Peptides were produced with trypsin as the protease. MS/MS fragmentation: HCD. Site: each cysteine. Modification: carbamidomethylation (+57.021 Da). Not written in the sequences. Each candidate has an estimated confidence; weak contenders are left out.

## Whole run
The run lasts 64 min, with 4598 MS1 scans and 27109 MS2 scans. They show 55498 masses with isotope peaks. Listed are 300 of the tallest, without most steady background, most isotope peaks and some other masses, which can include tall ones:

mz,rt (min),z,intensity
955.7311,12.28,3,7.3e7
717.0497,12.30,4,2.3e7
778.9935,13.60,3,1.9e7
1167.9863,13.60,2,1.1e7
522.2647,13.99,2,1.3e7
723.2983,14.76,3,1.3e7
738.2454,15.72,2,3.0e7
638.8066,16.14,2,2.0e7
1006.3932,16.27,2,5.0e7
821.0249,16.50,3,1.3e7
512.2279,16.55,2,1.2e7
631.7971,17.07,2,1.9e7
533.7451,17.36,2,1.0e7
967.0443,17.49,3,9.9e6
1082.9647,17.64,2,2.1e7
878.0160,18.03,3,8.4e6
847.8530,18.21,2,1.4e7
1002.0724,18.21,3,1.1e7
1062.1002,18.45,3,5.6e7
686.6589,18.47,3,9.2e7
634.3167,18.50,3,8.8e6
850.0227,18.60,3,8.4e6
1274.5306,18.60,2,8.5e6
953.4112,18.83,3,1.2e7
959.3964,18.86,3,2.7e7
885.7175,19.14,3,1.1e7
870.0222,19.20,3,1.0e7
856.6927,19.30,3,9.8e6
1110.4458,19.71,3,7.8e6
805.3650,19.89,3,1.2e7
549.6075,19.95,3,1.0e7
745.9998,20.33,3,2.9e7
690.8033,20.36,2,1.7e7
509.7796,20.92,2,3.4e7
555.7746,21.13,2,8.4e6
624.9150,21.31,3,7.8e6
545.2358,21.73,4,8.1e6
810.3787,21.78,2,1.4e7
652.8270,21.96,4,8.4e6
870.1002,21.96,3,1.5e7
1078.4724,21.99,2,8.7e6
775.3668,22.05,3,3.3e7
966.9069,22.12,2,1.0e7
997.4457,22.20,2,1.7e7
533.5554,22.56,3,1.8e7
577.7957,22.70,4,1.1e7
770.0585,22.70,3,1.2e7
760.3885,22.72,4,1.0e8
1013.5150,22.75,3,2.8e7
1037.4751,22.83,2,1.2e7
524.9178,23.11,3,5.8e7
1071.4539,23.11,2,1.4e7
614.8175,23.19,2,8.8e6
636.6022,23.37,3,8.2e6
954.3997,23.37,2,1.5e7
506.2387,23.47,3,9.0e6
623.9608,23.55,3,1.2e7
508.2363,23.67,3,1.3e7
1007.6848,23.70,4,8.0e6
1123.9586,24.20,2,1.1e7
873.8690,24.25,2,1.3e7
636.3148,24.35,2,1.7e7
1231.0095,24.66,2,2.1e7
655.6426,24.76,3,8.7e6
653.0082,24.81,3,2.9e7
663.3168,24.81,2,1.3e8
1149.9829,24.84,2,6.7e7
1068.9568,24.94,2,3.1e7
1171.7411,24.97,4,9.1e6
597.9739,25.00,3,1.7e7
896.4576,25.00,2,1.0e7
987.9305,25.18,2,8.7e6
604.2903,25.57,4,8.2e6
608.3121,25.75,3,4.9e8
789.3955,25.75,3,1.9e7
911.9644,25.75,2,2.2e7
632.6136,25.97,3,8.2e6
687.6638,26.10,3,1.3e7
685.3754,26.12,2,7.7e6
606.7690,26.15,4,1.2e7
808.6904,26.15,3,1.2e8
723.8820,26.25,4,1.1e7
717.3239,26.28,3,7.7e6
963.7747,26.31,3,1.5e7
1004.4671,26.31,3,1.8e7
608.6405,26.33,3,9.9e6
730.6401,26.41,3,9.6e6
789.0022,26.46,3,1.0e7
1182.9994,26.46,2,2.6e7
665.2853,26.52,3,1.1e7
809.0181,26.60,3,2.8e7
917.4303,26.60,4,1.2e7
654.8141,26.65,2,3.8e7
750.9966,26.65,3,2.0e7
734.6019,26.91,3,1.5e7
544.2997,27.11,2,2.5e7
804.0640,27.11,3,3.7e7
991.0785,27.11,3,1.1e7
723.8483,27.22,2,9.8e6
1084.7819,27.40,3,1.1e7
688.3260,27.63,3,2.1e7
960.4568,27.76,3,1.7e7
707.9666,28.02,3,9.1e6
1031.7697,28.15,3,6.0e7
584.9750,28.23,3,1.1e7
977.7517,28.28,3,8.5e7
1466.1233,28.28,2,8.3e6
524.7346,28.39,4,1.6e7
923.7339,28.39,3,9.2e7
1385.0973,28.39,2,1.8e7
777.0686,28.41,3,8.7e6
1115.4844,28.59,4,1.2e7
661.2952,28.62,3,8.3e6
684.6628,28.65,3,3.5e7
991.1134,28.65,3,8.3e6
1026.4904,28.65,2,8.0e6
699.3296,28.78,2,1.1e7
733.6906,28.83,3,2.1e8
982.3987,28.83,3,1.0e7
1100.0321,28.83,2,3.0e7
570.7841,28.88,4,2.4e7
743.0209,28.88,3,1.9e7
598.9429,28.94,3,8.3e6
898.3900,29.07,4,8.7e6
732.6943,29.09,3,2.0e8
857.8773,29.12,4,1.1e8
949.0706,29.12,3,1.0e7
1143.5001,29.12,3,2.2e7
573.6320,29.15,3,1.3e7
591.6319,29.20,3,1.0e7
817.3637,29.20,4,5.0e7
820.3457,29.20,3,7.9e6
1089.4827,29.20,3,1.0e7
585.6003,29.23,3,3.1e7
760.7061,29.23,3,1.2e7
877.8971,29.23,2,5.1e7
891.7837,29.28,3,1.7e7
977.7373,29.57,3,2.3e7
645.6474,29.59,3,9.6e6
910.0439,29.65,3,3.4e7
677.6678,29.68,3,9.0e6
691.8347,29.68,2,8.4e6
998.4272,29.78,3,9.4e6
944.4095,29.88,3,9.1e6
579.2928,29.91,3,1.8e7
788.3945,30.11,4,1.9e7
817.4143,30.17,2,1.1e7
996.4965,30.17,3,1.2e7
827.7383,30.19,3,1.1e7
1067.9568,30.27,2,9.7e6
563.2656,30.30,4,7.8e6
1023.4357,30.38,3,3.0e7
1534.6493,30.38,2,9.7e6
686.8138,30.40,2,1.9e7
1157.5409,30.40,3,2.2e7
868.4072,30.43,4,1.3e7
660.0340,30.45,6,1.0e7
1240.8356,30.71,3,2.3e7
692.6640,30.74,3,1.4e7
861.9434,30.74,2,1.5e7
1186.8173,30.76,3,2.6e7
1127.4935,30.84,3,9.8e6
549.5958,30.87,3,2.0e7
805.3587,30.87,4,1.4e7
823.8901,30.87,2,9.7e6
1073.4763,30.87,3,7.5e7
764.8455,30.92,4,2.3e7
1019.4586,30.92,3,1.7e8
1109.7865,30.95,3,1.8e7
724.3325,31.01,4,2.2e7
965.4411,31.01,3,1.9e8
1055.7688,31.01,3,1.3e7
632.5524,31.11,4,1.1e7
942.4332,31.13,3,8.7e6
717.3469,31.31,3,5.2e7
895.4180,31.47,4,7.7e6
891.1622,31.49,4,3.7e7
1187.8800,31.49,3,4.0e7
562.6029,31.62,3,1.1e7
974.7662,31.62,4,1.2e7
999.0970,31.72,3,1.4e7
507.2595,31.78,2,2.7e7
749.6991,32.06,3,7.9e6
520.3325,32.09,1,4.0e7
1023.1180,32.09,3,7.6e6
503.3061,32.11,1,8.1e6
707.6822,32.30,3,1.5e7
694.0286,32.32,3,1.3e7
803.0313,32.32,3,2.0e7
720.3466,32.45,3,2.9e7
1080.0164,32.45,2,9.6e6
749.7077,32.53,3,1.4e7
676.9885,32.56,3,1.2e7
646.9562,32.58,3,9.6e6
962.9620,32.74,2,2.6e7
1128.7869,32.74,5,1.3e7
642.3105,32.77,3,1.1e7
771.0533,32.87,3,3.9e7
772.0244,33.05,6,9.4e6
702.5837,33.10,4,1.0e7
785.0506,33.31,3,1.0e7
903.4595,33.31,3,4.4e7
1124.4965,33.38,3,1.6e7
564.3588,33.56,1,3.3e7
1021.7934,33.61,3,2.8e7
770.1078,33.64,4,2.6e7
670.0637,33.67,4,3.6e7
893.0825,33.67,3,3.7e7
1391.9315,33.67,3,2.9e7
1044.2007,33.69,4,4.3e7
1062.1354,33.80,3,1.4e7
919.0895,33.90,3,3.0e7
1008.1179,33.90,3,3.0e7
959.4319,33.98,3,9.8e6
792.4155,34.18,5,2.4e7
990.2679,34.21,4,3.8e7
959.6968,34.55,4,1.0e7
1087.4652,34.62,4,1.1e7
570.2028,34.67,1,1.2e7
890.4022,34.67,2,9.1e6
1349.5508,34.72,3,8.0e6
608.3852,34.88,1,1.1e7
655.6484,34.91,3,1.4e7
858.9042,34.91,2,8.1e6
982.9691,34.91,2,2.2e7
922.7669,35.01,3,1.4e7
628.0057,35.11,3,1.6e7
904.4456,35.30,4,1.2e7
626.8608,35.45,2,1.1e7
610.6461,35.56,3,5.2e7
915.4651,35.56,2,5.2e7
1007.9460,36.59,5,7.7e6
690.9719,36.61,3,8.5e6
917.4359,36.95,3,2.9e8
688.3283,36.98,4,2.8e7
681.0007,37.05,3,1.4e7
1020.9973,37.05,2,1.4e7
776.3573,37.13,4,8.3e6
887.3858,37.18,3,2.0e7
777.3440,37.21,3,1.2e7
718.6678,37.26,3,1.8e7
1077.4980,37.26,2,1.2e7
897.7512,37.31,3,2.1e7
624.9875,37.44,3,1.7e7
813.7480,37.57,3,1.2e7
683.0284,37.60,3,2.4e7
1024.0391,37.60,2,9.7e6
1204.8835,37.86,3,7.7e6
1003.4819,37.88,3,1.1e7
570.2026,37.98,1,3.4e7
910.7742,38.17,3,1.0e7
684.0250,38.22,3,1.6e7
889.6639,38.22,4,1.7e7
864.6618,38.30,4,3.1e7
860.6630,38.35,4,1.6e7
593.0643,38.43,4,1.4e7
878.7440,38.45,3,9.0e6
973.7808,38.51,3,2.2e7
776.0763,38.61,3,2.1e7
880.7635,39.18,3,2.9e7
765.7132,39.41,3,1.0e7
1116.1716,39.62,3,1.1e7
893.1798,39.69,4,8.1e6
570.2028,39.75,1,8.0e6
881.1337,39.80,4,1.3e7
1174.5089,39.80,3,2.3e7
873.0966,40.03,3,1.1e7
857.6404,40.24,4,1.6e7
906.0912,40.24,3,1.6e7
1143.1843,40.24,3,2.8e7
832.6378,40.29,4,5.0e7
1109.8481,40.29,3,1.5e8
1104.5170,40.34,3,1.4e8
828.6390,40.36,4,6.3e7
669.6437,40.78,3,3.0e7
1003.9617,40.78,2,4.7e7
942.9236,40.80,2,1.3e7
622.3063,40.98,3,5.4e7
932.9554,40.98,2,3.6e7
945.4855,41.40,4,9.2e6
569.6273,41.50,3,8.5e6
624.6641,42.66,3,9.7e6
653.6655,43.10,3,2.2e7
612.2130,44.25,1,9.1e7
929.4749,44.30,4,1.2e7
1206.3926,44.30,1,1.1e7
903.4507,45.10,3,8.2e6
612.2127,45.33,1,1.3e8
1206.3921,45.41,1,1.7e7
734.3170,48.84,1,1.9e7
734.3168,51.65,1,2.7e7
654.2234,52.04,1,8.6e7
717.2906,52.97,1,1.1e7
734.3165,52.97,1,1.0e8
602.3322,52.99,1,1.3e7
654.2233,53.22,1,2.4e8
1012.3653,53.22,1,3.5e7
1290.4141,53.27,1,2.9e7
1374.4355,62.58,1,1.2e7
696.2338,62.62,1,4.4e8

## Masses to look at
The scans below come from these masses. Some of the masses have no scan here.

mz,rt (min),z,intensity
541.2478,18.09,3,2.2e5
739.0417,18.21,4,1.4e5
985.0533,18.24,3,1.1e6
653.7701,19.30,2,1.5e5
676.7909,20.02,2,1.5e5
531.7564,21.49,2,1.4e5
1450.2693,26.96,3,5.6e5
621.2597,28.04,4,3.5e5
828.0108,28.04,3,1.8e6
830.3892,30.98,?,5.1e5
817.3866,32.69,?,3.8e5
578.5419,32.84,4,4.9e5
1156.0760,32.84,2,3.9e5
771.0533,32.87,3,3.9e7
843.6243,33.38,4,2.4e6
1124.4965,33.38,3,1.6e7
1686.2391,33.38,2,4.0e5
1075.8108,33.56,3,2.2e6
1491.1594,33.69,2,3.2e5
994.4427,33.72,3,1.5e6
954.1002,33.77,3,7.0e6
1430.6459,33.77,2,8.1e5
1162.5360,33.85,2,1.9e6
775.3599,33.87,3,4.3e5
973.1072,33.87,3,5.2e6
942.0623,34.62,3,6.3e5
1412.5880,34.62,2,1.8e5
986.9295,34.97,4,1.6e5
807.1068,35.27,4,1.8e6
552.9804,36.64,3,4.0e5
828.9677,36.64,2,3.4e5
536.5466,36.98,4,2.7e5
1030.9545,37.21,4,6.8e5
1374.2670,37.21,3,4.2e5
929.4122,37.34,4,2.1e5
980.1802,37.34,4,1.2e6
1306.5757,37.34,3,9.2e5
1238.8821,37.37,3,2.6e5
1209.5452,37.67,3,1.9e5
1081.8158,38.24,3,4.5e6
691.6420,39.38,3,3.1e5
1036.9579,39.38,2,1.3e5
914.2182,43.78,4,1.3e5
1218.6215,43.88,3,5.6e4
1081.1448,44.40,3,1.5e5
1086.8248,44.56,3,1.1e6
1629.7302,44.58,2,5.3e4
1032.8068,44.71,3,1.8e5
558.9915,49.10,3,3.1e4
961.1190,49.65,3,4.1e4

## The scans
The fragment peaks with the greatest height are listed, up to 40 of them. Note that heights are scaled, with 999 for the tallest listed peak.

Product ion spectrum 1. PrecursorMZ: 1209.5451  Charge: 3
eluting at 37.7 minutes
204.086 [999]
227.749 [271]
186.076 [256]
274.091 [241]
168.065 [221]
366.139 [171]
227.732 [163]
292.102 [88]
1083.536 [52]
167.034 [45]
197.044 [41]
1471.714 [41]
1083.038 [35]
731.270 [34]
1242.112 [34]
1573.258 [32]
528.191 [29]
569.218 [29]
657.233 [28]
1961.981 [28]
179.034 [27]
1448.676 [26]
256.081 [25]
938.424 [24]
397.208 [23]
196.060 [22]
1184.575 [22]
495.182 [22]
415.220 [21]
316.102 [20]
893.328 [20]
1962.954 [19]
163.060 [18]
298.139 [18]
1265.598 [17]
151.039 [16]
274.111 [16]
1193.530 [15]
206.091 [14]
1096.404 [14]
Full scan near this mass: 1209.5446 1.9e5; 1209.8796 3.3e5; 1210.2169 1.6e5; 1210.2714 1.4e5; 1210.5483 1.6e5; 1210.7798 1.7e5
Ranked matches: unknown

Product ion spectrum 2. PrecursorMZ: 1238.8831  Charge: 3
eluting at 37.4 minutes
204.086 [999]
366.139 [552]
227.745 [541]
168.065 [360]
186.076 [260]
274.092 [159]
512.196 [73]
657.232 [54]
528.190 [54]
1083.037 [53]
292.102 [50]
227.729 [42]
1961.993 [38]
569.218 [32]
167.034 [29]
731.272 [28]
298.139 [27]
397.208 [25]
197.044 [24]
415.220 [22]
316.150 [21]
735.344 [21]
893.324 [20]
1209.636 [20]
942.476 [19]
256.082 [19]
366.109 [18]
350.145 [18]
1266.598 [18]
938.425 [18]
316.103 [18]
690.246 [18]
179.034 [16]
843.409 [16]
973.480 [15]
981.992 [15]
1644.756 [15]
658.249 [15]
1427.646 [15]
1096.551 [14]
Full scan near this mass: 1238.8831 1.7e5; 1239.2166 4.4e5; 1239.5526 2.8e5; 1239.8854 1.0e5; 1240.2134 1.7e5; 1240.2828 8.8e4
Ranked matches:
1. DVTVIEGEVATISCQVNK with an N-glycan of about 1753 Da, composition not settled (90%)
Peak labels: y6 (735.344); b3 (316.150); b4 (415.220); b8 (843.409); b9 (942.476); b3-H2O (298.139); b4-H2O (397.208); b11-H2O (1096.551); b12-H2O (1209.636); ox HexNAc-2H2O (168.065); ox HexNAc-H2O (186.076); ox HexNAc (204.086); ox HexHexNAc (366.139); ox HexHexNAcFuc (512.196); ox Hex2HexNAc (528.190); Y1²⁺ (1083.037); Y5²⁺ (1427.646); Y0 (1961.993)

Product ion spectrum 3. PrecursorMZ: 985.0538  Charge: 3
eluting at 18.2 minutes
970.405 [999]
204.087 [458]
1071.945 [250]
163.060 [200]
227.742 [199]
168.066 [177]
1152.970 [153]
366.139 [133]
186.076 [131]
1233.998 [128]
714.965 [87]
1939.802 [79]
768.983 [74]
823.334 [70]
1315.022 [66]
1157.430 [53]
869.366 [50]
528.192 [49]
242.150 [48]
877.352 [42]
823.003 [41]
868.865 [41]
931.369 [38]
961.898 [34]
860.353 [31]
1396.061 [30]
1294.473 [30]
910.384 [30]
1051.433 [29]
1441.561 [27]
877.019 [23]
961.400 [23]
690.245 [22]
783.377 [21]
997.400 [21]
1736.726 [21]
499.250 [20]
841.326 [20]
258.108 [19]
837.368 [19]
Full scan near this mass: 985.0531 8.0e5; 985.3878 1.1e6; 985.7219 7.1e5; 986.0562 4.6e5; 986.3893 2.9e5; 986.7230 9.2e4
Ranked matches:
1. LQQEFHCCGSN[Glycan:HexNAc2Hex5]NSR (90%)
Peak labels: b2 (242.150); b4 (499.250); b6 (783.377); ox HexNAc-2H2O (168.066); ox HexNAc-H2O (186.076); ox HexNAc (204.087); ox HexHexNAc (366.139); ox Hex2HexNAc (528.192); Y2³⁺ (714.965); Y3³⁺ (768.983); Y4³⁺ (823.003); Y0²⁺ (868.865); Y5³⁺ (877.019); Y1²⁺ (970.405); Y2²⁺ (1071.945); Y3²⁺ (1152.970); Y4²⁺ (1233.998); Y5²⁺ (1315.022); Y0 (1736.726); Y1 (1939.802); QE internal (258.108); Y4³⁺ 13C (823.334); Y0²⁺ 13C (869.366); Y5³⁺ 13C (877.352)

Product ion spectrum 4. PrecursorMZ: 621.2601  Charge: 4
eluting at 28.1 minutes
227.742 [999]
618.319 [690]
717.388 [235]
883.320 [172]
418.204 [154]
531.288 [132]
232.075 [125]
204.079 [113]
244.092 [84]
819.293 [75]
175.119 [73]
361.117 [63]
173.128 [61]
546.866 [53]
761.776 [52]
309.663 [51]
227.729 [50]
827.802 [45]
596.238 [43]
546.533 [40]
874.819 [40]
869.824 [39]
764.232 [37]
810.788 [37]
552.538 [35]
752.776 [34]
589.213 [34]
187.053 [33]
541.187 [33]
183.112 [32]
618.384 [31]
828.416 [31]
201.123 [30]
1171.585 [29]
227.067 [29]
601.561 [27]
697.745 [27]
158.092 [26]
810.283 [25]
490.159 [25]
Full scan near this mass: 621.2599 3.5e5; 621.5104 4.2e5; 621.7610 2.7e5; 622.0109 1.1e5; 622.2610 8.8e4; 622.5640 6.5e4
Ranked matches:
1. CAEENCFMHQSQDQVSLNER (99%)
Peak labels: y1 (175.119); y3 (418.204); y4 (531.288); y5 (618.319); y5²⁺ (309.663); y6 (717.388); b2 (232.075); b3 (361.117); b4 (490.159); b6 (764.232); b11²⁺ (697.745); b12²⁺ (761.776); b13²⁺ (819.293); b14²⁺ (883.320); y1-NH3 (158.092); y7-NH3 (828.416); b12-H2O²⁺ (752.776); b13-H2O²⁺ (810.283); a2 (204.079); SL-CO internal (173.128); SL-H2O internal (183.112); SL internal (201.123); EN internal (244.092); b13-H2O²⁺ 13C (810.788)

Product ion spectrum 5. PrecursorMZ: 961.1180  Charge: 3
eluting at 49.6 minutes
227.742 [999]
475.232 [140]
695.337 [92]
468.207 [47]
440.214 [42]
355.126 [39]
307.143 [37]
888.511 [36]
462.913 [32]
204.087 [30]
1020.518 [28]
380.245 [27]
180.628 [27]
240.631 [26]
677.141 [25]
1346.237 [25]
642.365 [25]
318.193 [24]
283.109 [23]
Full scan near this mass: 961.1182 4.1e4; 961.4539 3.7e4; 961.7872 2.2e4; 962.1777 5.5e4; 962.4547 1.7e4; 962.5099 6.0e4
Ranked matches:
1. [Gln->pyro-Glu]-QQDLNIMVLASSSTVVMQDESFPACK (60%)
Peak labels: y2 (307.143); y4 (475.232); b3 (355.126); b4 (468.207); b6 (695.337); b9-H2O (1020.518); a4 (440.214)

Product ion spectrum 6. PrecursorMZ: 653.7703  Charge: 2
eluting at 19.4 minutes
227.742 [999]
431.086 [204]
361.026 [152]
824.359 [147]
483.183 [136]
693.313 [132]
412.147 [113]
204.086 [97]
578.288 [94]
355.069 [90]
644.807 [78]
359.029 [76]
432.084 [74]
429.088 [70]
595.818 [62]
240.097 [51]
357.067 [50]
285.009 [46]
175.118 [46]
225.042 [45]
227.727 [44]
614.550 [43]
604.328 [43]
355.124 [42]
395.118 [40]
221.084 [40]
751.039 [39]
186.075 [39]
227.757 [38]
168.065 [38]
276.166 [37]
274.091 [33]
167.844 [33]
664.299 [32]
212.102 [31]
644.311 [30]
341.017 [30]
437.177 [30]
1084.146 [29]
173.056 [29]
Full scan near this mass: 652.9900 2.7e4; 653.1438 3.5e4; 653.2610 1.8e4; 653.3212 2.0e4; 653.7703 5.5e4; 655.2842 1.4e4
Ranked matches:
1. [Gln->pyro-Glu]-QQDGAMDSSQTR (99%)
Peak labels: y1 (175.118); y2 (276.166); y5 (578.288); y6 (693.313); y7 (824.359); b2 (240.097); b3 (355.124); b4 (412.147); b5 (483.183); b4-NH3 (395.118); a2 (212.102)

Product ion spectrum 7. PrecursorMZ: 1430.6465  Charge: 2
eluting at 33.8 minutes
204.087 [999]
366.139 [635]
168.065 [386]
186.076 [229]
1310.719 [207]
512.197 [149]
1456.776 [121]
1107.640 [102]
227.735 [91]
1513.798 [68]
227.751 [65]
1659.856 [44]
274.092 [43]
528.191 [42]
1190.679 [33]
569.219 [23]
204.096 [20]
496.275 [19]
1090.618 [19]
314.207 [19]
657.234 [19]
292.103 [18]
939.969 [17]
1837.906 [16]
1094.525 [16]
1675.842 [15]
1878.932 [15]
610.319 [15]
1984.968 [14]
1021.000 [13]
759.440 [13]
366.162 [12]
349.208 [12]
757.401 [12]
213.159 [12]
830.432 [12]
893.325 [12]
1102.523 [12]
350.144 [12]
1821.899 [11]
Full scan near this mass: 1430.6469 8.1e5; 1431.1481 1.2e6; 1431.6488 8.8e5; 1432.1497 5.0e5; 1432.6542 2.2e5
Ranked matches:
1. VLTLANFTTK, glycosylated (about 1753 Da of glycan, composition uncertain) (90%)
Peak labels: y3 (349.208); y4 (496.275); y5 (610.319); b2 (213.159); b3 (314.207); b7 (759.440); ox HexNAc-2H2O (168.065); ox HexNAc-H2O (186.076); ox HexNAc (204.087); ox HexHexNAc (366.139); ox HexHexNAcFuc (512.197); ox Hex2HexNAc (528.191); Y2²⁺ (757.401); Y2+Fuc²⁺ (830.432); Y0 (1107.640); Y1 (1310.719); Y1+Fuc (1456.776); Y2 (1513.798); Y2+Fuc (1659.856); Y3 (1675.842); Y4 (1837.906)

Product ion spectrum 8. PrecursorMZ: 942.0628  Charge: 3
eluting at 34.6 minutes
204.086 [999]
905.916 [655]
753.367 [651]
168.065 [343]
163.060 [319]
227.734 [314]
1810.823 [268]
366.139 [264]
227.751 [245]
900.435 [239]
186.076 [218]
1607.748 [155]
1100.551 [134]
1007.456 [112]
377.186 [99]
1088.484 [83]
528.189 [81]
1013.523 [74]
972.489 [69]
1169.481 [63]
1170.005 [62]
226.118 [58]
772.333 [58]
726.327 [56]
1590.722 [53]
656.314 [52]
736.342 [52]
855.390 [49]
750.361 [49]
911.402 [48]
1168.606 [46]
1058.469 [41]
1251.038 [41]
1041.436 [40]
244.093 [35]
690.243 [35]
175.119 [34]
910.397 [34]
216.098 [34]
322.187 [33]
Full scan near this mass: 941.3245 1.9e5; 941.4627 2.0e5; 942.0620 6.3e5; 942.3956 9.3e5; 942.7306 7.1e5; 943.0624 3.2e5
Ranked matches:
1. YTN[Glycan:HexNAc2Hex5]ESLFPGYNFR (90%)
Peak labels: y1 (175.119); y2 (322.187); y5 (656.314); y6 (753.367); y6²⁺ (377.186); y7 (900.435); y8 (1013.523); y9 (1100.551); b7 (855.390); y6-NH3 (736.342); ox HexNAc-2H2O (168.065); ox HexNAc-H2O (186.076); ox HexNAc (204.086); ox HexHexNAc (366.139); ox Hex2HexNAc (528.189); Y1²⁺ (905.916); Y2²⁺ (1007.456); Y3²⁺ (1088.484); Y0 (1607.748); Y1 (1810.823); TN internal (216.098); NE internal (244.093)

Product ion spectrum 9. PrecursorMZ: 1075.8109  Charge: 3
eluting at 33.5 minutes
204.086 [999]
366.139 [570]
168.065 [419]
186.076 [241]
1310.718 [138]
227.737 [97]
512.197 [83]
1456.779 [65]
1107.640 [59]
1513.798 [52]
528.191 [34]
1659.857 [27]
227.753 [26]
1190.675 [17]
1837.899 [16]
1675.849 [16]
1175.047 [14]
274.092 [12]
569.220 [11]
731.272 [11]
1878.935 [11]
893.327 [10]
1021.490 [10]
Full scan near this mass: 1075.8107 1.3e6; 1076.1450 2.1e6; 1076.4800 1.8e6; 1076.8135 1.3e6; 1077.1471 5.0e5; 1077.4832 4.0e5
Ranked matches: not identified

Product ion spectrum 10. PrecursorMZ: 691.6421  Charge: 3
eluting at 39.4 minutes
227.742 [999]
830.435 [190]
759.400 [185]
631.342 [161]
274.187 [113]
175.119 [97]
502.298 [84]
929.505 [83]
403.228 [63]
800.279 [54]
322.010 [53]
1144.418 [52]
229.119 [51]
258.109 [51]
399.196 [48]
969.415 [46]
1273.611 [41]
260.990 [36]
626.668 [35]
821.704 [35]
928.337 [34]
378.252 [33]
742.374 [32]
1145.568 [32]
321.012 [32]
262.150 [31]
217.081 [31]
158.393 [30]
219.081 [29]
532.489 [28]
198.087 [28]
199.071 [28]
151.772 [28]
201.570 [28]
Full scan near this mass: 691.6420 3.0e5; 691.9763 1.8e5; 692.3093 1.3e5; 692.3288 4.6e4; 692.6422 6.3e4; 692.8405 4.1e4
Ranked matches:
1. TSSMMMMGASEVAQEVEVR (99%)
Peak labels: y1 (175.119); y2 (274.187); y3 (403.228); y4 (502.298); y5 (631.342); y6 (759.400); y7 (830.435); y8 (929.505); y10 (1145.568); b7 (800.279); b9 (928.337); b11 (1144.418); y6-NH3 (742.374); b3-H2O (258.109); SE-H2O internal (199.071); SE internal (217.081); SM internal (219.081); EV internal (229.119)

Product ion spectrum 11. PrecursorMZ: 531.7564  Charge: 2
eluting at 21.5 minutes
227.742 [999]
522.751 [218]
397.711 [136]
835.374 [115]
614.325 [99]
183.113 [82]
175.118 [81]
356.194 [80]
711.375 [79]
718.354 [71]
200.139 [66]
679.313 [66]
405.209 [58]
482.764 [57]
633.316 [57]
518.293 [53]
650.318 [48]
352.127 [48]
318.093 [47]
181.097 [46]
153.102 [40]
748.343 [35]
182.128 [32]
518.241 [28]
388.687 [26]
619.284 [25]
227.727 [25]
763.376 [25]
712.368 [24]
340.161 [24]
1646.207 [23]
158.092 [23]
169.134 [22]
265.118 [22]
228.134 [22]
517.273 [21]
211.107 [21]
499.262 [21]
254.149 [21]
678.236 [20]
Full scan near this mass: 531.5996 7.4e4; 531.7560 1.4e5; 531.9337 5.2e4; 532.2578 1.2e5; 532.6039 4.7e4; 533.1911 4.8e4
Ranked matches:
1. QVSDDLTER (98%)
Peak labels: y1 (175.118); y3 (405.209); y4 (518.293); y5 (633.316); y6 (748.343); y7 (835.374); b2 (228.134); y1-NH3 (158.092); b2-NH3 (211.107); a2 (200.139); p-H2O²⁺ (522.751); SDD internal (318.093)

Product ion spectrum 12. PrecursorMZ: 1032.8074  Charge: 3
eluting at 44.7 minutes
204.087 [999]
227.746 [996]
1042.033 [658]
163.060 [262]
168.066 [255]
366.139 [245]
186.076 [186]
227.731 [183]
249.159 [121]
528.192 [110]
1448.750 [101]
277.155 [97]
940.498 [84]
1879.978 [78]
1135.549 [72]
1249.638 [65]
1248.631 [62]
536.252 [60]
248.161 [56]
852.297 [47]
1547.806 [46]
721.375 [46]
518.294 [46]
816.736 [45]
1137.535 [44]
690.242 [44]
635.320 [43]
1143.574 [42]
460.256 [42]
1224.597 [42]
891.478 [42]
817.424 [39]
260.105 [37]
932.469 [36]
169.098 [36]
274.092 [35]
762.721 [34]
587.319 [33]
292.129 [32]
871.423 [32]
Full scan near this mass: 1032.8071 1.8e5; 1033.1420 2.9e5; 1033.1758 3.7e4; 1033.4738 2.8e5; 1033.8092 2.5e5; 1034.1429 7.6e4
Ranked matches:
1. IYAGMVSLLDEAVGN[Glycan:HexNAc2Hex5]VTK (90%)
Peak labels: y2 (248.161); y5 (518.294); y9 (932.469); b2 (277.155); b5 (536.252); b6 (635.320); b8-H2O (817.424); a2 (249.159); ox HexNAc-2H2O (168.066); ox HexNAc-H2O (186.076); ox HexNAc (204.087); ox HexHexNAc (366.139); ox Hex2HexNAc (528.192); Y2³⁺ (762.721); Y3³⁺ (816.736); Y0²⁺ (940.498); Y1²⁺ (1042.033); Y2²⁺ (1143.574); Y3²⁺ (1224.597); Y0 (1879.978); AGM internal (260.105); YAG internal (292.129)

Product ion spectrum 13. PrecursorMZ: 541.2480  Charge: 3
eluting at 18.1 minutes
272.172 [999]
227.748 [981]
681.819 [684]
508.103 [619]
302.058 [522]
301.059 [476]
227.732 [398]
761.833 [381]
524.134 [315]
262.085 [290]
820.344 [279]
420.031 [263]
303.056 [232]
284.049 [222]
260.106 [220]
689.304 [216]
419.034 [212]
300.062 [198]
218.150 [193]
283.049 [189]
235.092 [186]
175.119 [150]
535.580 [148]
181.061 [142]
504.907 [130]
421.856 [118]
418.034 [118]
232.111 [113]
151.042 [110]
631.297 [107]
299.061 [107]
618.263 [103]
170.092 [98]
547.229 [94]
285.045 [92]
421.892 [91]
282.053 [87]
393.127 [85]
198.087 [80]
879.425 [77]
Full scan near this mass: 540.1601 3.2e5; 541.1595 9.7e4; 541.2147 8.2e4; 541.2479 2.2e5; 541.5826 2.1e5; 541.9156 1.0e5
Ranked matches:
1. VCTSSAHSESCVVAK (90%)
Peak labels: y2 (218.150); y8 (879.425); y12²⁺ (631.297); y13²⁺ (681.819); y14²⁺ (761.833); b2 (260.106); a2 (232.111)
Probable co-eluting peptide: NMM[Oxidation]AACDPR [z=2] - y1 (175.119); y2 (272.172); b3 (393.127); y4 (547.229); y5 (618.263); y6 (689.304)

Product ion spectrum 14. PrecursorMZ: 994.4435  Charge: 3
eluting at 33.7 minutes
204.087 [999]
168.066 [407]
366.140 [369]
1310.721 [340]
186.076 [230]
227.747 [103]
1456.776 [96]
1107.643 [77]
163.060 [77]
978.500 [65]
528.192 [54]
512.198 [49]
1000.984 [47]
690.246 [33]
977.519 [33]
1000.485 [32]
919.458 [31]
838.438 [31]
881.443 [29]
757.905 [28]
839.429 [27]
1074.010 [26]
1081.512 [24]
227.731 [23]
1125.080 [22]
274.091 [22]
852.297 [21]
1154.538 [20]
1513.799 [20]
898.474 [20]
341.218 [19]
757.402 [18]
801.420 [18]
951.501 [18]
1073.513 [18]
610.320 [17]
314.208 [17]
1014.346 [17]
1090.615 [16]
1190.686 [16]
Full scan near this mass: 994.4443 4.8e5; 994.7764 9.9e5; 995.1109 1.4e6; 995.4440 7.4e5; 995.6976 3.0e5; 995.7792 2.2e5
Ranked matches:
1. VLTLANFTTK, glycosylated (about 1874 Da of glycan, composition uncertain) (90%)
Peak labels: y5 (610.320); b3 (314.208); ox HexNAc-2H2O (168.066); ox HexNAc-H2O (186.076); ox HexNAc (204.087); ox HexHexNAc (366.140); ox HexHexNAcFuc (512.198); ox Hex2HexNAc (528.192); Y2²⁺ (757.402); Y3²⁺ (838.438); Y4²⁺ (919.458); Y5²⁺ (1000.485); Y0 (1107.643); Y1 (1310.721); Y1+Fuc (1456.776); Y2 (1513.799); Y2²⁺ 13C (757.905); Y5²⁺ 13C (1000.984)

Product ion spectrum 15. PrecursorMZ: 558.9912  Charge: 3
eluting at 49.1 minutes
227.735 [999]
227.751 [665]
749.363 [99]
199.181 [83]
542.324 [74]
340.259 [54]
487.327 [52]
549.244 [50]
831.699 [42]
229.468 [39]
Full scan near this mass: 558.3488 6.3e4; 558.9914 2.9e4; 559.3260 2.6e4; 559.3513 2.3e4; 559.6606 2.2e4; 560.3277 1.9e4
Ranked matches:
1. LIIFILGGVSLNEMR (90%)
Peak labels: y4 (549.244); y6 (749.363); b3 (340.259); b4 (487.327); a2 (199.181)

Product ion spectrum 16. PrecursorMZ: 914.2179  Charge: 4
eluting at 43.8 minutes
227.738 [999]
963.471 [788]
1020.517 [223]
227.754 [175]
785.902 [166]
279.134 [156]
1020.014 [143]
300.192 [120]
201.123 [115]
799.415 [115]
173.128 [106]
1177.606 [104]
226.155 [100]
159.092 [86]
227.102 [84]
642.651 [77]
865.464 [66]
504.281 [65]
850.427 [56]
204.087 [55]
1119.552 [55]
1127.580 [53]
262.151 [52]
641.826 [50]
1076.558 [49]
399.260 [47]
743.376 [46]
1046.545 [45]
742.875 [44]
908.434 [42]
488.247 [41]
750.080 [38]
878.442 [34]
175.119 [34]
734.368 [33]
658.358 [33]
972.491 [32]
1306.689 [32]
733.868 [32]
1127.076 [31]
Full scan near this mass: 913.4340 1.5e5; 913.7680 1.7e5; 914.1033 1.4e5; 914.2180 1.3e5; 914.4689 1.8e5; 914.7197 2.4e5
Ranked matches:
1. TVVVQMGEGAAGTVTTLLPEEPAGALDLTGMRPESR (90%)
Peak labels: y1 (175.119); y2 (262.151); y4 (488.247); y9 (1046.545); y15²⁺ (785.902); y16²⁺ (850.427); y18²⁺ (963.471); y18³⁺ (642.651); y19²⁺ (1020.014); y20²⁺ (1076.558); y21²⁺ (1127.076); y22²⁺ (1177.606); b2 (201.123); b3 (300.192); b4 (399.260); b6 (658.358); b10 (972.491); a2 (173.128); PE internal (227.102); y19²⁺ 13C (1020.517); y21²⁺ 13C (1127.580)

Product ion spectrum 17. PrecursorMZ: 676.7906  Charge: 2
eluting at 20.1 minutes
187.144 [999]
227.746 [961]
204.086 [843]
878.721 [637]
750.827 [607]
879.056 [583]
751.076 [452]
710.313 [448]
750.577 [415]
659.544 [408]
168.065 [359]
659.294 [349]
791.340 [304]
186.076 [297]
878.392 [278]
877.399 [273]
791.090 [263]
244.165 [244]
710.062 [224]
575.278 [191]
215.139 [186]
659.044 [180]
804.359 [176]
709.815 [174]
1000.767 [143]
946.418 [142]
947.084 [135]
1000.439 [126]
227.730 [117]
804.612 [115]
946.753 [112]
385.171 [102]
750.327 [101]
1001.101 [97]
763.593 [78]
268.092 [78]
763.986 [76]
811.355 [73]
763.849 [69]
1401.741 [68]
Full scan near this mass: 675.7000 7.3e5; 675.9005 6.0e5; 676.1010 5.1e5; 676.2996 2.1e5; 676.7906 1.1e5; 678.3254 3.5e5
Ranked matches:
1. [Acetyl]-SSCVSSQPTSDR (60%)
Peak labels: y5 (575.278); y8 (877.399)

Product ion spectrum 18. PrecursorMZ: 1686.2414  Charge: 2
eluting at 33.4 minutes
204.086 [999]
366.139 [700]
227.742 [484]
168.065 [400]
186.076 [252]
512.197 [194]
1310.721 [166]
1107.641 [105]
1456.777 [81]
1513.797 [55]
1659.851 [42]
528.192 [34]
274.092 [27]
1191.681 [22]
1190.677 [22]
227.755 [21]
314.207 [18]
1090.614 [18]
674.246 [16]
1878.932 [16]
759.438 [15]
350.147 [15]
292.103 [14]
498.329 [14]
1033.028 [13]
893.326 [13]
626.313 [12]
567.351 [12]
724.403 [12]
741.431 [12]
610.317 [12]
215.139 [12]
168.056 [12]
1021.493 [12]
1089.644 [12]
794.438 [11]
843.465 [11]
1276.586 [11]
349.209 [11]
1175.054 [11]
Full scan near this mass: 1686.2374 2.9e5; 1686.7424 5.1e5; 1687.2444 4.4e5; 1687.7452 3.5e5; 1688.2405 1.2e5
Ranked matches:
1. VLTLAN[Glycan:HexNAc5Hex5Fuc1NeuAc1]FTTK selected as M+1 (90%)
Peak labels: y3 (349.209); y5 (610.317); y7 (794.438); b3 (314.207); b5 (498.329); b7 (759.438); b7-H2O (741.431); b8-NH3 (843.465); ox HexNAc-2H2O (168.065); ox HexNAc-H2O (186.076); ox HexNAc (204.086); ox NeuAc-H2O (274.092); ox NeuAc (292.103); ox HexHexNAc (366.139); ox HexHexNAcFuc (512.197); ox Hex2HexNAc (528.192); Y0 (1107.641); Y1 (1310.721); Y1+Fuc (1456.777); Y2 (1513.797); Y2+Fuc (1659.851); LT internal (215.139)

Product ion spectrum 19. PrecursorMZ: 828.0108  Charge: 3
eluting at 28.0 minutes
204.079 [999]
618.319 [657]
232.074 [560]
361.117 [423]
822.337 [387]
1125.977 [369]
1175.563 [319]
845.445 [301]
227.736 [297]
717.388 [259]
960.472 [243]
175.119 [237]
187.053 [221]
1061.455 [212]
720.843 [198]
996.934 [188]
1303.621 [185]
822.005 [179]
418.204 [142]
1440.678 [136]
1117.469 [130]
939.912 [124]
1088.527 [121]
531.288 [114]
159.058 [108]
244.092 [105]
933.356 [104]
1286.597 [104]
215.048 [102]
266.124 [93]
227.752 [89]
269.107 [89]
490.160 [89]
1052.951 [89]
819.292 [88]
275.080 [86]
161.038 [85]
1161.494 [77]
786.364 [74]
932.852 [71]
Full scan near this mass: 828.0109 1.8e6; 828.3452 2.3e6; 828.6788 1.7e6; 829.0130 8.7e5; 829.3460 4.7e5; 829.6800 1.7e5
The same neutral mass as scan 4, in a different charge state and at about the same time. Shared peaks include that scan's b3, b4, b13²⁺, y1, y3, y4, y5 and y6.
Ranked matches:
1. CAEENCFMHQSQDQVSLNER (99%)
Peak labels: y1 (175.119); y3 (418.204); y4 (531.288); y5 (618.319); y6 (717.388); y7 (845.445); y8 (960.472); y9 (1088.527); y10 (1175.563); y11 (1303.621); y12 (1440.678); y12²⁺ (720.843); y13²⁺ (786.364); y15²⁺ (939.912); y16²⁺ (996.934); y17²⁺ (1061.455); y18²⁺ (1125.977); y19²⁺ (1161.494); b2 (232.074); b3 (361.117); b4 (490.160); b13²⁺ (819.292); b15²⁺ (932.852); y11-NH3 (1286.597); y17-NH3²⁺ (1052.951); y18-NH3²⁺ (1117.469); a2 (204.079); p-H2O³⁺ (822.005); p-NH3³⁺ (822.337); EN internal (244.092); HQ internal (266.124); MH internal (269.107); NC internal (275.080); b15²⁺ 13C (933.356)

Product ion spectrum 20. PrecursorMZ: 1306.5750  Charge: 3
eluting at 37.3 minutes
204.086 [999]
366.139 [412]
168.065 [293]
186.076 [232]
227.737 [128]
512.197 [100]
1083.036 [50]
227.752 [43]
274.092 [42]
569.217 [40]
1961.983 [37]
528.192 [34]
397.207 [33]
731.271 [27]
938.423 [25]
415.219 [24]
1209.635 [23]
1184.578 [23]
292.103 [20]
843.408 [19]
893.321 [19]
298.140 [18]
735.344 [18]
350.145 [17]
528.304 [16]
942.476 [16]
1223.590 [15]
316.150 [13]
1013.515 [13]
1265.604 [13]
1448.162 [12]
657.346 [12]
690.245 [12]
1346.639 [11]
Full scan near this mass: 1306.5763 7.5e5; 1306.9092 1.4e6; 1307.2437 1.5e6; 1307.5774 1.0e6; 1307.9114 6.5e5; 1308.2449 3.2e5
Ranked matches:
1. DVTVIEGEVATISCQVNK carrying about 1956 Da of N-glycan of unsettled composition (90%)
Peak labels: y6 (735.344); b3 (316.150); b4 (415.219); b5 (528.304); b6 (657.346); b8 (843.408); b9 (942.476); b10 (1013.515); b3-H2O (298.140); b4-H2O (397.207); b12-H2O (1209.635); ox HexNAc-2H2O (168.065); ox HexNAc-H2O (186.076); ox HexNAc (204.086); ox HexHexNAc (366.139); ox HexHexNAcFuc (512.197); ox Hex2HexNAc (528.192); Y1²⁺ (1083.036); Y2²⁺ (1184.578); Y3²⁺ (1265.604); Y4²⁺ (1346.639); Y0 (1961.983)

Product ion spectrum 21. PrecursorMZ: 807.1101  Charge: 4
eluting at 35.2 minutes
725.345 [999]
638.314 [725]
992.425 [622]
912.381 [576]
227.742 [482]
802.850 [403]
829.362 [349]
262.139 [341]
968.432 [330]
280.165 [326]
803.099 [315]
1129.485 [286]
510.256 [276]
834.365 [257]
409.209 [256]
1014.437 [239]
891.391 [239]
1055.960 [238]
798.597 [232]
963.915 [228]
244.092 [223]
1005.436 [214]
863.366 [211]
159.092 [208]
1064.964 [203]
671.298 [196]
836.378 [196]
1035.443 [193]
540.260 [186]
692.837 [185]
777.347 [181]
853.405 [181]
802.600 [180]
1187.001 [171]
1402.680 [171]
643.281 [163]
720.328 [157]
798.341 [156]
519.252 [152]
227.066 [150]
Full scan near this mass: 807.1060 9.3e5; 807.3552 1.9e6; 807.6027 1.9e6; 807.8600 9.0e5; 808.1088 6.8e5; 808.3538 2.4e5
Ranked matches:
1. HFTEQWYPVTLPTGSGGSGGMGSGGGGGSGGGSGGK (90%)
Peak labels: y7 (519.252); y10 (720.328); y11 (777.347); y12 (834.365); y13 (891.391); y15 (1035.443); y25²⁺ (912.381); b5 (643.281); b6 (829.362); b7 (992.425); b11 (1402.680); b11-H2O²⁺ (692.837); p-NH3⁴⁺ (802.850); Imm-W (159.092); p-NH3⁴⁺ 13C (803.099)
Probable co-eluting peptide: MTVAHMWFDNQIHEADTTEDQSGATFDK [z=4] - y2 (262.139); y3 (409.209); y4 (510.256); b5 (540.260); y6 (638.314); b6 (671.298); y7 (725.345); y8 (853.405); y9 (968.432)

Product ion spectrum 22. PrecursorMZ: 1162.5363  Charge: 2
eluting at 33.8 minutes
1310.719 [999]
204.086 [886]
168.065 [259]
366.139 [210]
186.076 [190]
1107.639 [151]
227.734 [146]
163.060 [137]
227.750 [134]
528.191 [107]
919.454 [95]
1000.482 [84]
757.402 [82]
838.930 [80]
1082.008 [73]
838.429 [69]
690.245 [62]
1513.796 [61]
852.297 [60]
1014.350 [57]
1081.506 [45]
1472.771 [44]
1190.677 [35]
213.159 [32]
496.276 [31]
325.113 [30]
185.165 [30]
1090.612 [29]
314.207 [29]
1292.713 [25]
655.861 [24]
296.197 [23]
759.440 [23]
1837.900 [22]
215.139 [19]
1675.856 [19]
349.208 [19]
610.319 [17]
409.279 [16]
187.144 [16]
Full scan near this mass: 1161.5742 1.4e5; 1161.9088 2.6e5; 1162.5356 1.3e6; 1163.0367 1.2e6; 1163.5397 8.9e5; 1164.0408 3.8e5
Ranked matches:
1. VLTLAN[Glycan:HexNAc2Hex5]FTTK (90%)
Peak labels: y3 (349.208); y4 (496.276); y5 (610.319); b2 (213.159); b3 (314.207); b7 (759.440); b3-H2O (296.197); b4-H2O (409.279); a2 (185.165); ox HexNAc-2H2O (168.065); ox HexNAc-H2O (186.076); ox HexNAc (204.086); ox HexHexNAc (366.139); ox Hex2HexNAc (528.191); Y1²⁺ (655.861); Y2²⁺ (757.402); Y3²⁺ (838.429); Y4²⁺ (919.454); Y5²⁺ (1000.482); Y0 (1107.639); Y1 (1310.719); Y2 (1513.796); Y3 (1675.856); Y4 (1837.900); LT-CO internal (187.144); LT internal (215.139); Y3²⁺ 13C (838.930)

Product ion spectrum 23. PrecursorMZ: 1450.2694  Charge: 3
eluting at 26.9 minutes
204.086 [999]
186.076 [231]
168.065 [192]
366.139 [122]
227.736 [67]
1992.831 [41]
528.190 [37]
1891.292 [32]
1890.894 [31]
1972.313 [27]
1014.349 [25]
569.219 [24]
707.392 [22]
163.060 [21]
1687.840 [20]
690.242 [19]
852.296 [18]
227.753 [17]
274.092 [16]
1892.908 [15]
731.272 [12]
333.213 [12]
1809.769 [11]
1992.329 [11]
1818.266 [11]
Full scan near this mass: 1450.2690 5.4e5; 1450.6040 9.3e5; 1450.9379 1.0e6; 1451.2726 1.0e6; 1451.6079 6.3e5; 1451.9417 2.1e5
Ranked matches: not identified

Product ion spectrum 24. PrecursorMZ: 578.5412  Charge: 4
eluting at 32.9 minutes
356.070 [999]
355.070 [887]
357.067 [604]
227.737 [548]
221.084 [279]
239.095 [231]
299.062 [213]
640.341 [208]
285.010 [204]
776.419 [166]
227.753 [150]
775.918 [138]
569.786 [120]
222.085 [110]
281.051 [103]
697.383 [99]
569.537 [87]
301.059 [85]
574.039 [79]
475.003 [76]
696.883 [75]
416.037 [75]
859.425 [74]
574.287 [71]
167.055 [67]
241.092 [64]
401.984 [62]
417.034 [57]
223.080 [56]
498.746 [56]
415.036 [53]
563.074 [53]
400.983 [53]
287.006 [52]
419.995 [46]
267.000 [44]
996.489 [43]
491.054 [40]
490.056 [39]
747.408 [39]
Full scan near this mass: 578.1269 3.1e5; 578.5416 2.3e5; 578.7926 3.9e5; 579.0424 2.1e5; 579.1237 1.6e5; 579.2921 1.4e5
Ranked matches:
1. QTIGNSCGTIGLIHAVANNQDK (90%)
Peak labels: y8 (859.425); y9 (996.489); y9²⁺ (498.746); y12²⁺ (640.341); y13²⁺ (696.883); y14²⁺ (747.408); y15²⁺ (775.918); p-H2O⁴⁺ (574.039); p-NH3⁴⁺ (574.287); y13²⁺ 13C (697.383); y15²⁺ 13C (776.419)

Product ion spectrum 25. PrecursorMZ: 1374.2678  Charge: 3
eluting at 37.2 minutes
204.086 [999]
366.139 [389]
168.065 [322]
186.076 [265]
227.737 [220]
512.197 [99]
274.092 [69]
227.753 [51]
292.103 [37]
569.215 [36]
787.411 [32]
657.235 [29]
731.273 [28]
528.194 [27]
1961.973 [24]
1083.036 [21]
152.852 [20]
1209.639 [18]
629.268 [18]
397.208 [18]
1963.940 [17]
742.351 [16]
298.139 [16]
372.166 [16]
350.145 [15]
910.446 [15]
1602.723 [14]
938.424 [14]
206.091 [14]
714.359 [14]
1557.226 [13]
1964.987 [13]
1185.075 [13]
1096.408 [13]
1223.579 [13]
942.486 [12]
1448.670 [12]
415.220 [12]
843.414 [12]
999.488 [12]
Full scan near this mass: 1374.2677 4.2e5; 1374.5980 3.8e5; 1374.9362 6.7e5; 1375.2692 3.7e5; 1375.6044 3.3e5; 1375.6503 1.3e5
Ranked matches:
1. DVTVIEGEVATISCQVNK carrying about 2159 Da of N-glycan of unsettled composition (90%)
Peak labels: b4 (415.220); b7 (714.359); b8 (843.414); b9 (942.486); b3-H2O (298.139); b4-H2O (397.208); b12-H2O (1209.639); ox HexNAc-2H2O (168.065); ox HexNAc-H2O (186.076); ox HexNAc (204.086); ox HexHexNAc (366.139); ox HexHexNAcFuc (512.197); ox Hex2HexNAc (528.194); Y1²⁺ (1083.036); Y0 (1961.973)

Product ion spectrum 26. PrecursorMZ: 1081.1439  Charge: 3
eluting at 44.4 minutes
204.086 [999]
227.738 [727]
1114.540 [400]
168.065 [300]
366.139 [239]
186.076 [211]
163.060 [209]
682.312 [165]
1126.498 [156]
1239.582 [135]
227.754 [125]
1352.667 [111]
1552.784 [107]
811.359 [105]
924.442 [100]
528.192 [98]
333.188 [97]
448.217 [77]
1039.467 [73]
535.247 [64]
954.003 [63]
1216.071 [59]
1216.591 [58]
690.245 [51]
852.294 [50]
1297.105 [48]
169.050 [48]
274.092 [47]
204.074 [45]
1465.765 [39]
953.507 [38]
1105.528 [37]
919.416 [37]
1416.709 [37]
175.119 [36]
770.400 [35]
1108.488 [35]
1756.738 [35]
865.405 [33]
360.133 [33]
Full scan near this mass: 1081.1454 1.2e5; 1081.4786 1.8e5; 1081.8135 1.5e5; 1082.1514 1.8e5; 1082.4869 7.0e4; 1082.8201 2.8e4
Ranked matches:
1. MNN[Glycan:HexNAc2Hex5]ISILLSDLEFSDTGR (90%)
Peak labels: y1 (175.119); y3 (333.188); y4 (448.217); y5 (535.247); y6 (682.312); y7 (811.359); y8 (924.442); y9 (1039.467); y10 (1126.498); y11 (1239.582); y12 (1352.667); y14 (1552.784); b3 (360.133); y10-H2O (1108.488); ox HexNAc-2H2O (168.065); ox HexNAc-H2O (186.076); ox HexNAc (204.086); ox HexHexNAc (366.139); ox Hex2HexNAc (528.192); Y1²⁺ (1114.540); Y2²⁺ (1216.071); Y3²⁺ (1297.105)

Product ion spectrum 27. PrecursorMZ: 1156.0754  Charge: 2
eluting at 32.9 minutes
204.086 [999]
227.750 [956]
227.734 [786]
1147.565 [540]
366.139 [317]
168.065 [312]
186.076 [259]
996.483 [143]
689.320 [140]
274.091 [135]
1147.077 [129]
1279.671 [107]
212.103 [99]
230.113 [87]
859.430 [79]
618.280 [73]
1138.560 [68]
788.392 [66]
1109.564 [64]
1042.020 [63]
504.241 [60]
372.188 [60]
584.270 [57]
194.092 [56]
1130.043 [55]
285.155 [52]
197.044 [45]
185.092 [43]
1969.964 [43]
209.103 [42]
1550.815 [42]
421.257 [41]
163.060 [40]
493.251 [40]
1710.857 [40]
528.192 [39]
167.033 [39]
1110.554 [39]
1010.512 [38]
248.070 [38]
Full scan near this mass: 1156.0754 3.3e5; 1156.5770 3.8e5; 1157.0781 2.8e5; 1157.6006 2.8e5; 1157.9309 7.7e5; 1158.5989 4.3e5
Ranked matches:
1. QTIGNSCGTIGLIHAVANNQDK (99%)
Peak labels: y4 (504.241); y5 (618.280); y6 (689.320); y7 (788.392); y8 (859.430); y9 (996.483); y10 (1109.564); y12 (1279.671); y15 (1550.815); y16 (1710.857); b2 (230.113); y3-H2O (372.188); b2-H2O (212.103); b6-NH3 (584.270); p-H2O²⁺ (1147.077); p-NH3²⁺ (1147.565); IGN internal (285.155); GLIH internal (421.257)

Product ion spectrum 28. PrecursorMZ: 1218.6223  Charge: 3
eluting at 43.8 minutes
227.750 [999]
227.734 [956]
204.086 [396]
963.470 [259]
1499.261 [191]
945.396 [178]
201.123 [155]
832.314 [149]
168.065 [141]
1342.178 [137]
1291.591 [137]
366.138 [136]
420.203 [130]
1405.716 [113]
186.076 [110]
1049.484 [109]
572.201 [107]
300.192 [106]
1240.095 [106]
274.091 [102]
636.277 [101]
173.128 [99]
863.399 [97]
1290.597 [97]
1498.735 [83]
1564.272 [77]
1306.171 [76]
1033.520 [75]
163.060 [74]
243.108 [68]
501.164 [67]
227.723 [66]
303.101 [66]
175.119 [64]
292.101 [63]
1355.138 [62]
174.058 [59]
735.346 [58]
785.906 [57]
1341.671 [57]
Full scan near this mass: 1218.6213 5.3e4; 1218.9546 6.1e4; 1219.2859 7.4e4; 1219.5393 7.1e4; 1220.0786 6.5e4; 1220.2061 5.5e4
The same neutral mass as scan 16, in a different charge state and at about the same time. The peaks in common include scan 16's b2, b3, y1, y15²⁺ and y18²⁺.
Ranked matches:
1. TVVVQMGEGAAGTVTTLLPEEPAGALDLTGMRPESR (90%)
Peak labels: y1 (175.119); y15²⁺ (785.906); y18²⁺ (963.470); y25²⁺ (1306.171); y28²⁺ (1405.716); y30²⁺ (1498.735); y31²⁺ (1564.272); b2 (201.123); b3 (300.192); a2 (173.128)

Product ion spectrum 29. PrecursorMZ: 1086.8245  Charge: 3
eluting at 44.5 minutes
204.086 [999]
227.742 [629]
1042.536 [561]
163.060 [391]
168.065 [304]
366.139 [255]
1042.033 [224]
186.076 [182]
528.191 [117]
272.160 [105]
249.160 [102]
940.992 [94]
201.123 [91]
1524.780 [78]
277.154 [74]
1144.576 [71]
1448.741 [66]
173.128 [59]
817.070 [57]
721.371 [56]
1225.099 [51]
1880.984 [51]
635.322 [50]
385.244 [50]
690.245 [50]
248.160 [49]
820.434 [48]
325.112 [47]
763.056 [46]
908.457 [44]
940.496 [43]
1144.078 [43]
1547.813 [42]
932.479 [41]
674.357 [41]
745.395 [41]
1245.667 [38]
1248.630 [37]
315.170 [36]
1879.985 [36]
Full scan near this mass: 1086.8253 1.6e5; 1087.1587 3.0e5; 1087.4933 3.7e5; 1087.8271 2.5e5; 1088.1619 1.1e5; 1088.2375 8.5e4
Ranked matches:
1. IYAGMVSLLDEAVGN[Glycan:HexNAc2Hex6]VTK (90%)
Peak labels: y2 (248.160); y12 (1245.667); b2 (277.154); b6 (635.322); a2 (249.160); ox HexNAc-2H2O (168.065); ox HexNAc-H2O (186.076); ox HexNAc (204.086); ox HexHexNAc (366.139); ox Hex2HexNAc (528.191); Y0²⁺ (940.496); Y1²⁺ (1042.033); Y0 (1879.985); SL-CO internal (173.128); SL internal (201.123); Y0²⁺ 13C (940.992); Y0 13C (1880.984)

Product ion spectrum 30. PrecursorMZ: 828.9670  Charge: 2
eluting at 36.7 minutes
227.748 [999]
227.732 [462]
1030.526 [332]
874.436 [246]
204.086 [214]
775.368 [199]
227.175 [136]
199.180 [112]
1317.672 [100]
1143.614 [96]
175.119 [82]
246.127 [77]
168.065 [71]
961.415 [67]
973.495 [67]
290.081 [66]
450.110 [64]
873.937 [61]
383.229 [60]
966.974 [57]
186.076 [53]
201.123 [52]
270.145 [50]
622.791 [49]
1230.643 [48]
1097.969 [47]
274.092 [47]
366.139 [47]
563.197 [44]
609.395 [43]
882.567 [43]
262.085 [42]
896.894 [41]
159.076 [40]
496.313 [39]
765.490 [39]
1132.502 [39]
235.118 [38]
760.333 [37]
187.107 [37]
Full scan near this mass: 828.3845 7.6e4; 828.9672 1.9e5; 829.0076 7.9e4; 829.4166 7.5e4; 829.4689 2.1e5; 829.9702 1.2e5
Ranked matches:
1. LLISSIGVVGTAEQNR (99%)
Peak labels: y1 (175.119); y7 (775.368); y8 (874.436); y9 (973.495); y10 (1030.526); y11 (1143.614); y12 (1230.643); y13 (1317.672); b2 (227.175); b9 (882.567); b5-H2O (496.313); b6-H2O (609.395); b8-H2O (765.490); a2 (199.180)

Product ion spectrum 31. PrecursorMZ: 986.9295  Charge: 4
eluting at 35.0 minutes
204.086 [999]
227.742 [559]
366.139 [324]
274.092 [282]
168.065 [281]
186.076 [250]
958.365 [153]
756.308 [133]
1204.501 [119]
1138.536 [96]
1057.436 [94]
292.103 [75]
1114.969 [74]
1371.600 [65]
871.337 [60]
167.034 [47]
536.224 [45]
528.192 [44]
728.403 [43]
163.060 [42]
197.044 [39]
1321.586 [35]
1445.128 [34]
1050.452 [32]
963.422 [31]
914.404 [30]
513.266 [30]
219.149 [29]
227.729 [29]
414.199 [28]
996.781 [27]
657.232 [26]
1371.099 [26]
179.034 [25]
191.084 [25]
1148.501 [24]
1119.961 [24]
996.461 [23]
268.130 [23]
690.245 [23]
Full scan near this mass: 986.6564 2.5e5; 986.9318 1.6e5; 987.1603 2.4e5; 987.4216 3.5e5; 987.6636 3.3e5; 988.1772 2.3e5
Ranked matches:
1. SMQPGSDQNHFCQPTDVAVEPSTGAVFVSDGYCNSR (90%)
Peak labels: y4 (536.224); y6 (756.308); y7 (871.337); y8 (958.365); y9 (1057.436); y10 (1204.501); b19²⁺ (1050.452); b20²⁺ (1114.969); b26²⁺ (1371.099); y17-H2O²⁺ (914.404); a2 (191.084); b26²⁺ 13C (1371.600)

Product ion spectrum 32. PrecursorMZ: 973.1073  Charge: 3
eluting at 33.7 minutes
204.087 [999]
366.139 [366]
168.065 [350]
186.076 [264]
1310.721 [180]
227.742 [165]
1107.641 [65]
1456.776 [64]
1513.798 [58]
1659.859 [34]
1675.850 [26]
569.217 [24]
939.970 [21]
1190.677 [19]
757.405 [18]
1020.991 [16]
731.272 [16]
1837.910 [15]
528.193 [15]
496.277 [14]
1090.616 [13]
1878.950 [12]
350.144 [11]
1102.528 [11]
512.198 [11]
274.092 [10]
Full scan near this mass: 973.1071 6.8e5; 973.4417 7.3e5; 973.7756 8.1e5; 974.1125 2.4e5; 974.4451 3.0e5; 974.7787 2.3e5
Ranked matches: unidentified

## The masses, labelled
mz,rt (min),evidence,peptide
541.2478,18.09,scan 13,VCTSSAHSESCVVAK
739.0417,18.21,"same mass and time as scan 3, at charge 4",LQQEFHCCGSN[Glycan:HexNAc2Hex5]NSR
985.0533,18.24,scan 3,LQQEFHCCGSN[Glycan:HexNAc2Hex5]NSR
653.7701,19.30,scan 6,[Gln->pyro-Glu]-QQDGAMDSSQTR
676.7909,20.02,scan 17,[Acetyl]-SSCVSSQPTSDR (uncertain)
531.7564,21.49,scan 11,QVSDDLTER
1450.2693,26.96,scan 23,unlabelled
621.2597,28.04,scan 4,CAEENCFMHQSQDQVSLNER
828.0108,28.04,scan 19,CAEENCFMHQSQDQVSLNER
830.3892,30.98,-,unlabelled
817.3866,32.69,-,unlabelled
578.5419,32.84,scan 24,QTIGNSCGTIGLIHAVANNQDK
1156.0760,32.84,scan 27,QTIGNSCGTIGLIHAVANNQDK
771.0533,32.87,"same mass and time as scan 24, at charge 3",QTIGNSCGTIGLIHAVANNQDK
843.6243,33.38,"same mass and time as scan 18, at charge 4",VLTLAN[Glycan:HexNAc5Hex5Fuc1NeuAc1]FTTK selected as M+1
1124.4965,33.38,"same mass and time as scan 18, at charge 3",VLTLAN[Glycan:HexNAc5Hex5Fuc1NeuAc1]FTTK selected as M+1
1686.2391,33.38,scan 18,VLTLAN[Glycan:HexNAc5Hex5Fuc1NeuAc1]FTTK selected as M+1
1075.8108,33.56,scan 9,unlabelled
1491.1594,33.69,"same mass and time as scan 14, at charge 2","VLTLANFTTK, glycosylated (about 1874 Da of glycan, composition uncertain)"
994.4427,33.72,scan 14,VLTLANFTTK carrying about 1874 Da of N-glycan of unsettled composition
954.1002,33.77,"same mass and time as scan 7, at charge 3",VLTLANFTTK plus an N-glycan near 1753 Da; its composition is open
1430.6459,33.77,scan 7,VLTLANFTTK carrying about 1753 Da of N-glycan of unsettled composition
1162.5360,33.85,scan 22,VLTLAN[Glycan:HexNAc2Hex5]FTTK
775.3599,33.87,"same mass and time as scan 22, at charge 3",VLTLAN[Glycan:HexNAc2Hex5]FTTK
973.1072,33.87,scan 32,unlabelled
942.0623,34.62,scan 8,YTN[Glycan:HexNAc2Hex5]ESLFPGYNFR
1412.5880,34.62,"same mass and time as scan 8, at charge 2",YTN[Glycan:HexNAc2Hex5]ESLFPGYNFR
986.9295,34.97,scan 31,SMQPGSDQNHFCQPTDVAVEPSTGAVFVSDGYCNSR
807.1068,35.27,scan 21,HFTEQWYPVTLPTGSGGSGGMGSGGGGGSGGGSGGK
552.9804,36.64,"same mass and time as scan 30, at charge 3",LLISSIGVVGTAEQNR
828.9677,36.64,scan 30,LLISSIGVVGTAEQNR
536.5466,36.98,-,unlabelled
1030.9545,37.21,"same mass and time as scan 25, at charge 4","DVTVIEGEVATISCQVNK, glycosylated (about 2159 Da of glycan, composition uncertain)"
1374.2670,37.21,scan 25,"DVTVIEGEVATISCQVNK with an N-glycan of about 2159 Da, composition not settled"
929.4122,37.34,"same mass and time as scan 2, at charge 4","DVTVIEGEVATISCQVNK with an N-glycan of about 1753 Da, composition not settled"
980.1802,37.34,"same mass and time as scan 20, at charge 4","DVTVIEGEVATISCQVNK, glycosylated (about 1956 Da of glycan, composition uncertain)"
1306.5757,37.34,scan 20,DVTVIEGEVATISCQVNK carrying about 1956 Da of N-glycan of unsettled composition
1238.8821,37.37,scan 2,"DVTVIEGEVATISCQVNK with an N-glycan of about 1753 Da, composition not settled"
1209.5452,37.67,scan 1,unlabelled
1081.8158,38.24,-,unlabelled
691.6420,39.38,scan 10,TSSMMMMGASEVAQEVEVR
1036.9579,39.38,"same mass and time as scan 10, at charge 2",TSSMMMMGASEVAQEVEVR
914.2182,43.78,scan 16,TVVVQMGEGAAGTVTTLLPEEPAGALDLTGMRPESR
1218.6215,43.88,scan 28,TVVVQMGEGAAGTVTTLLPEEPAGALDLTGMRPESR
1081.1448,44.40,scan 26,MNN[Glycan:HexNAc2Hex5]ISILLSDLEFSDTGR
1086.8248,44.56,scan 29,IYAGMVSLLDEAVGN[Glycan:HexNAc2Hex6]VTK
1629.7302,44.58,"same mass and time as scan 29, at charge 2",IYAGMVSLLDEAVGN[Glycan:HexNAc2Hex6]VTK
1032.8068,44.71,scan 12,IYAGMVSLLDEAVGN[Glycan:HexNAc2Hex5]VTK
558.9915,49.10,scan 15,LIIFILGGVSLNEMR
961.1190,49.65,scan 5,[Gln->pyro-Glu]-QQDLNIMVLASSSTVVMQDESFPACK (uncertain)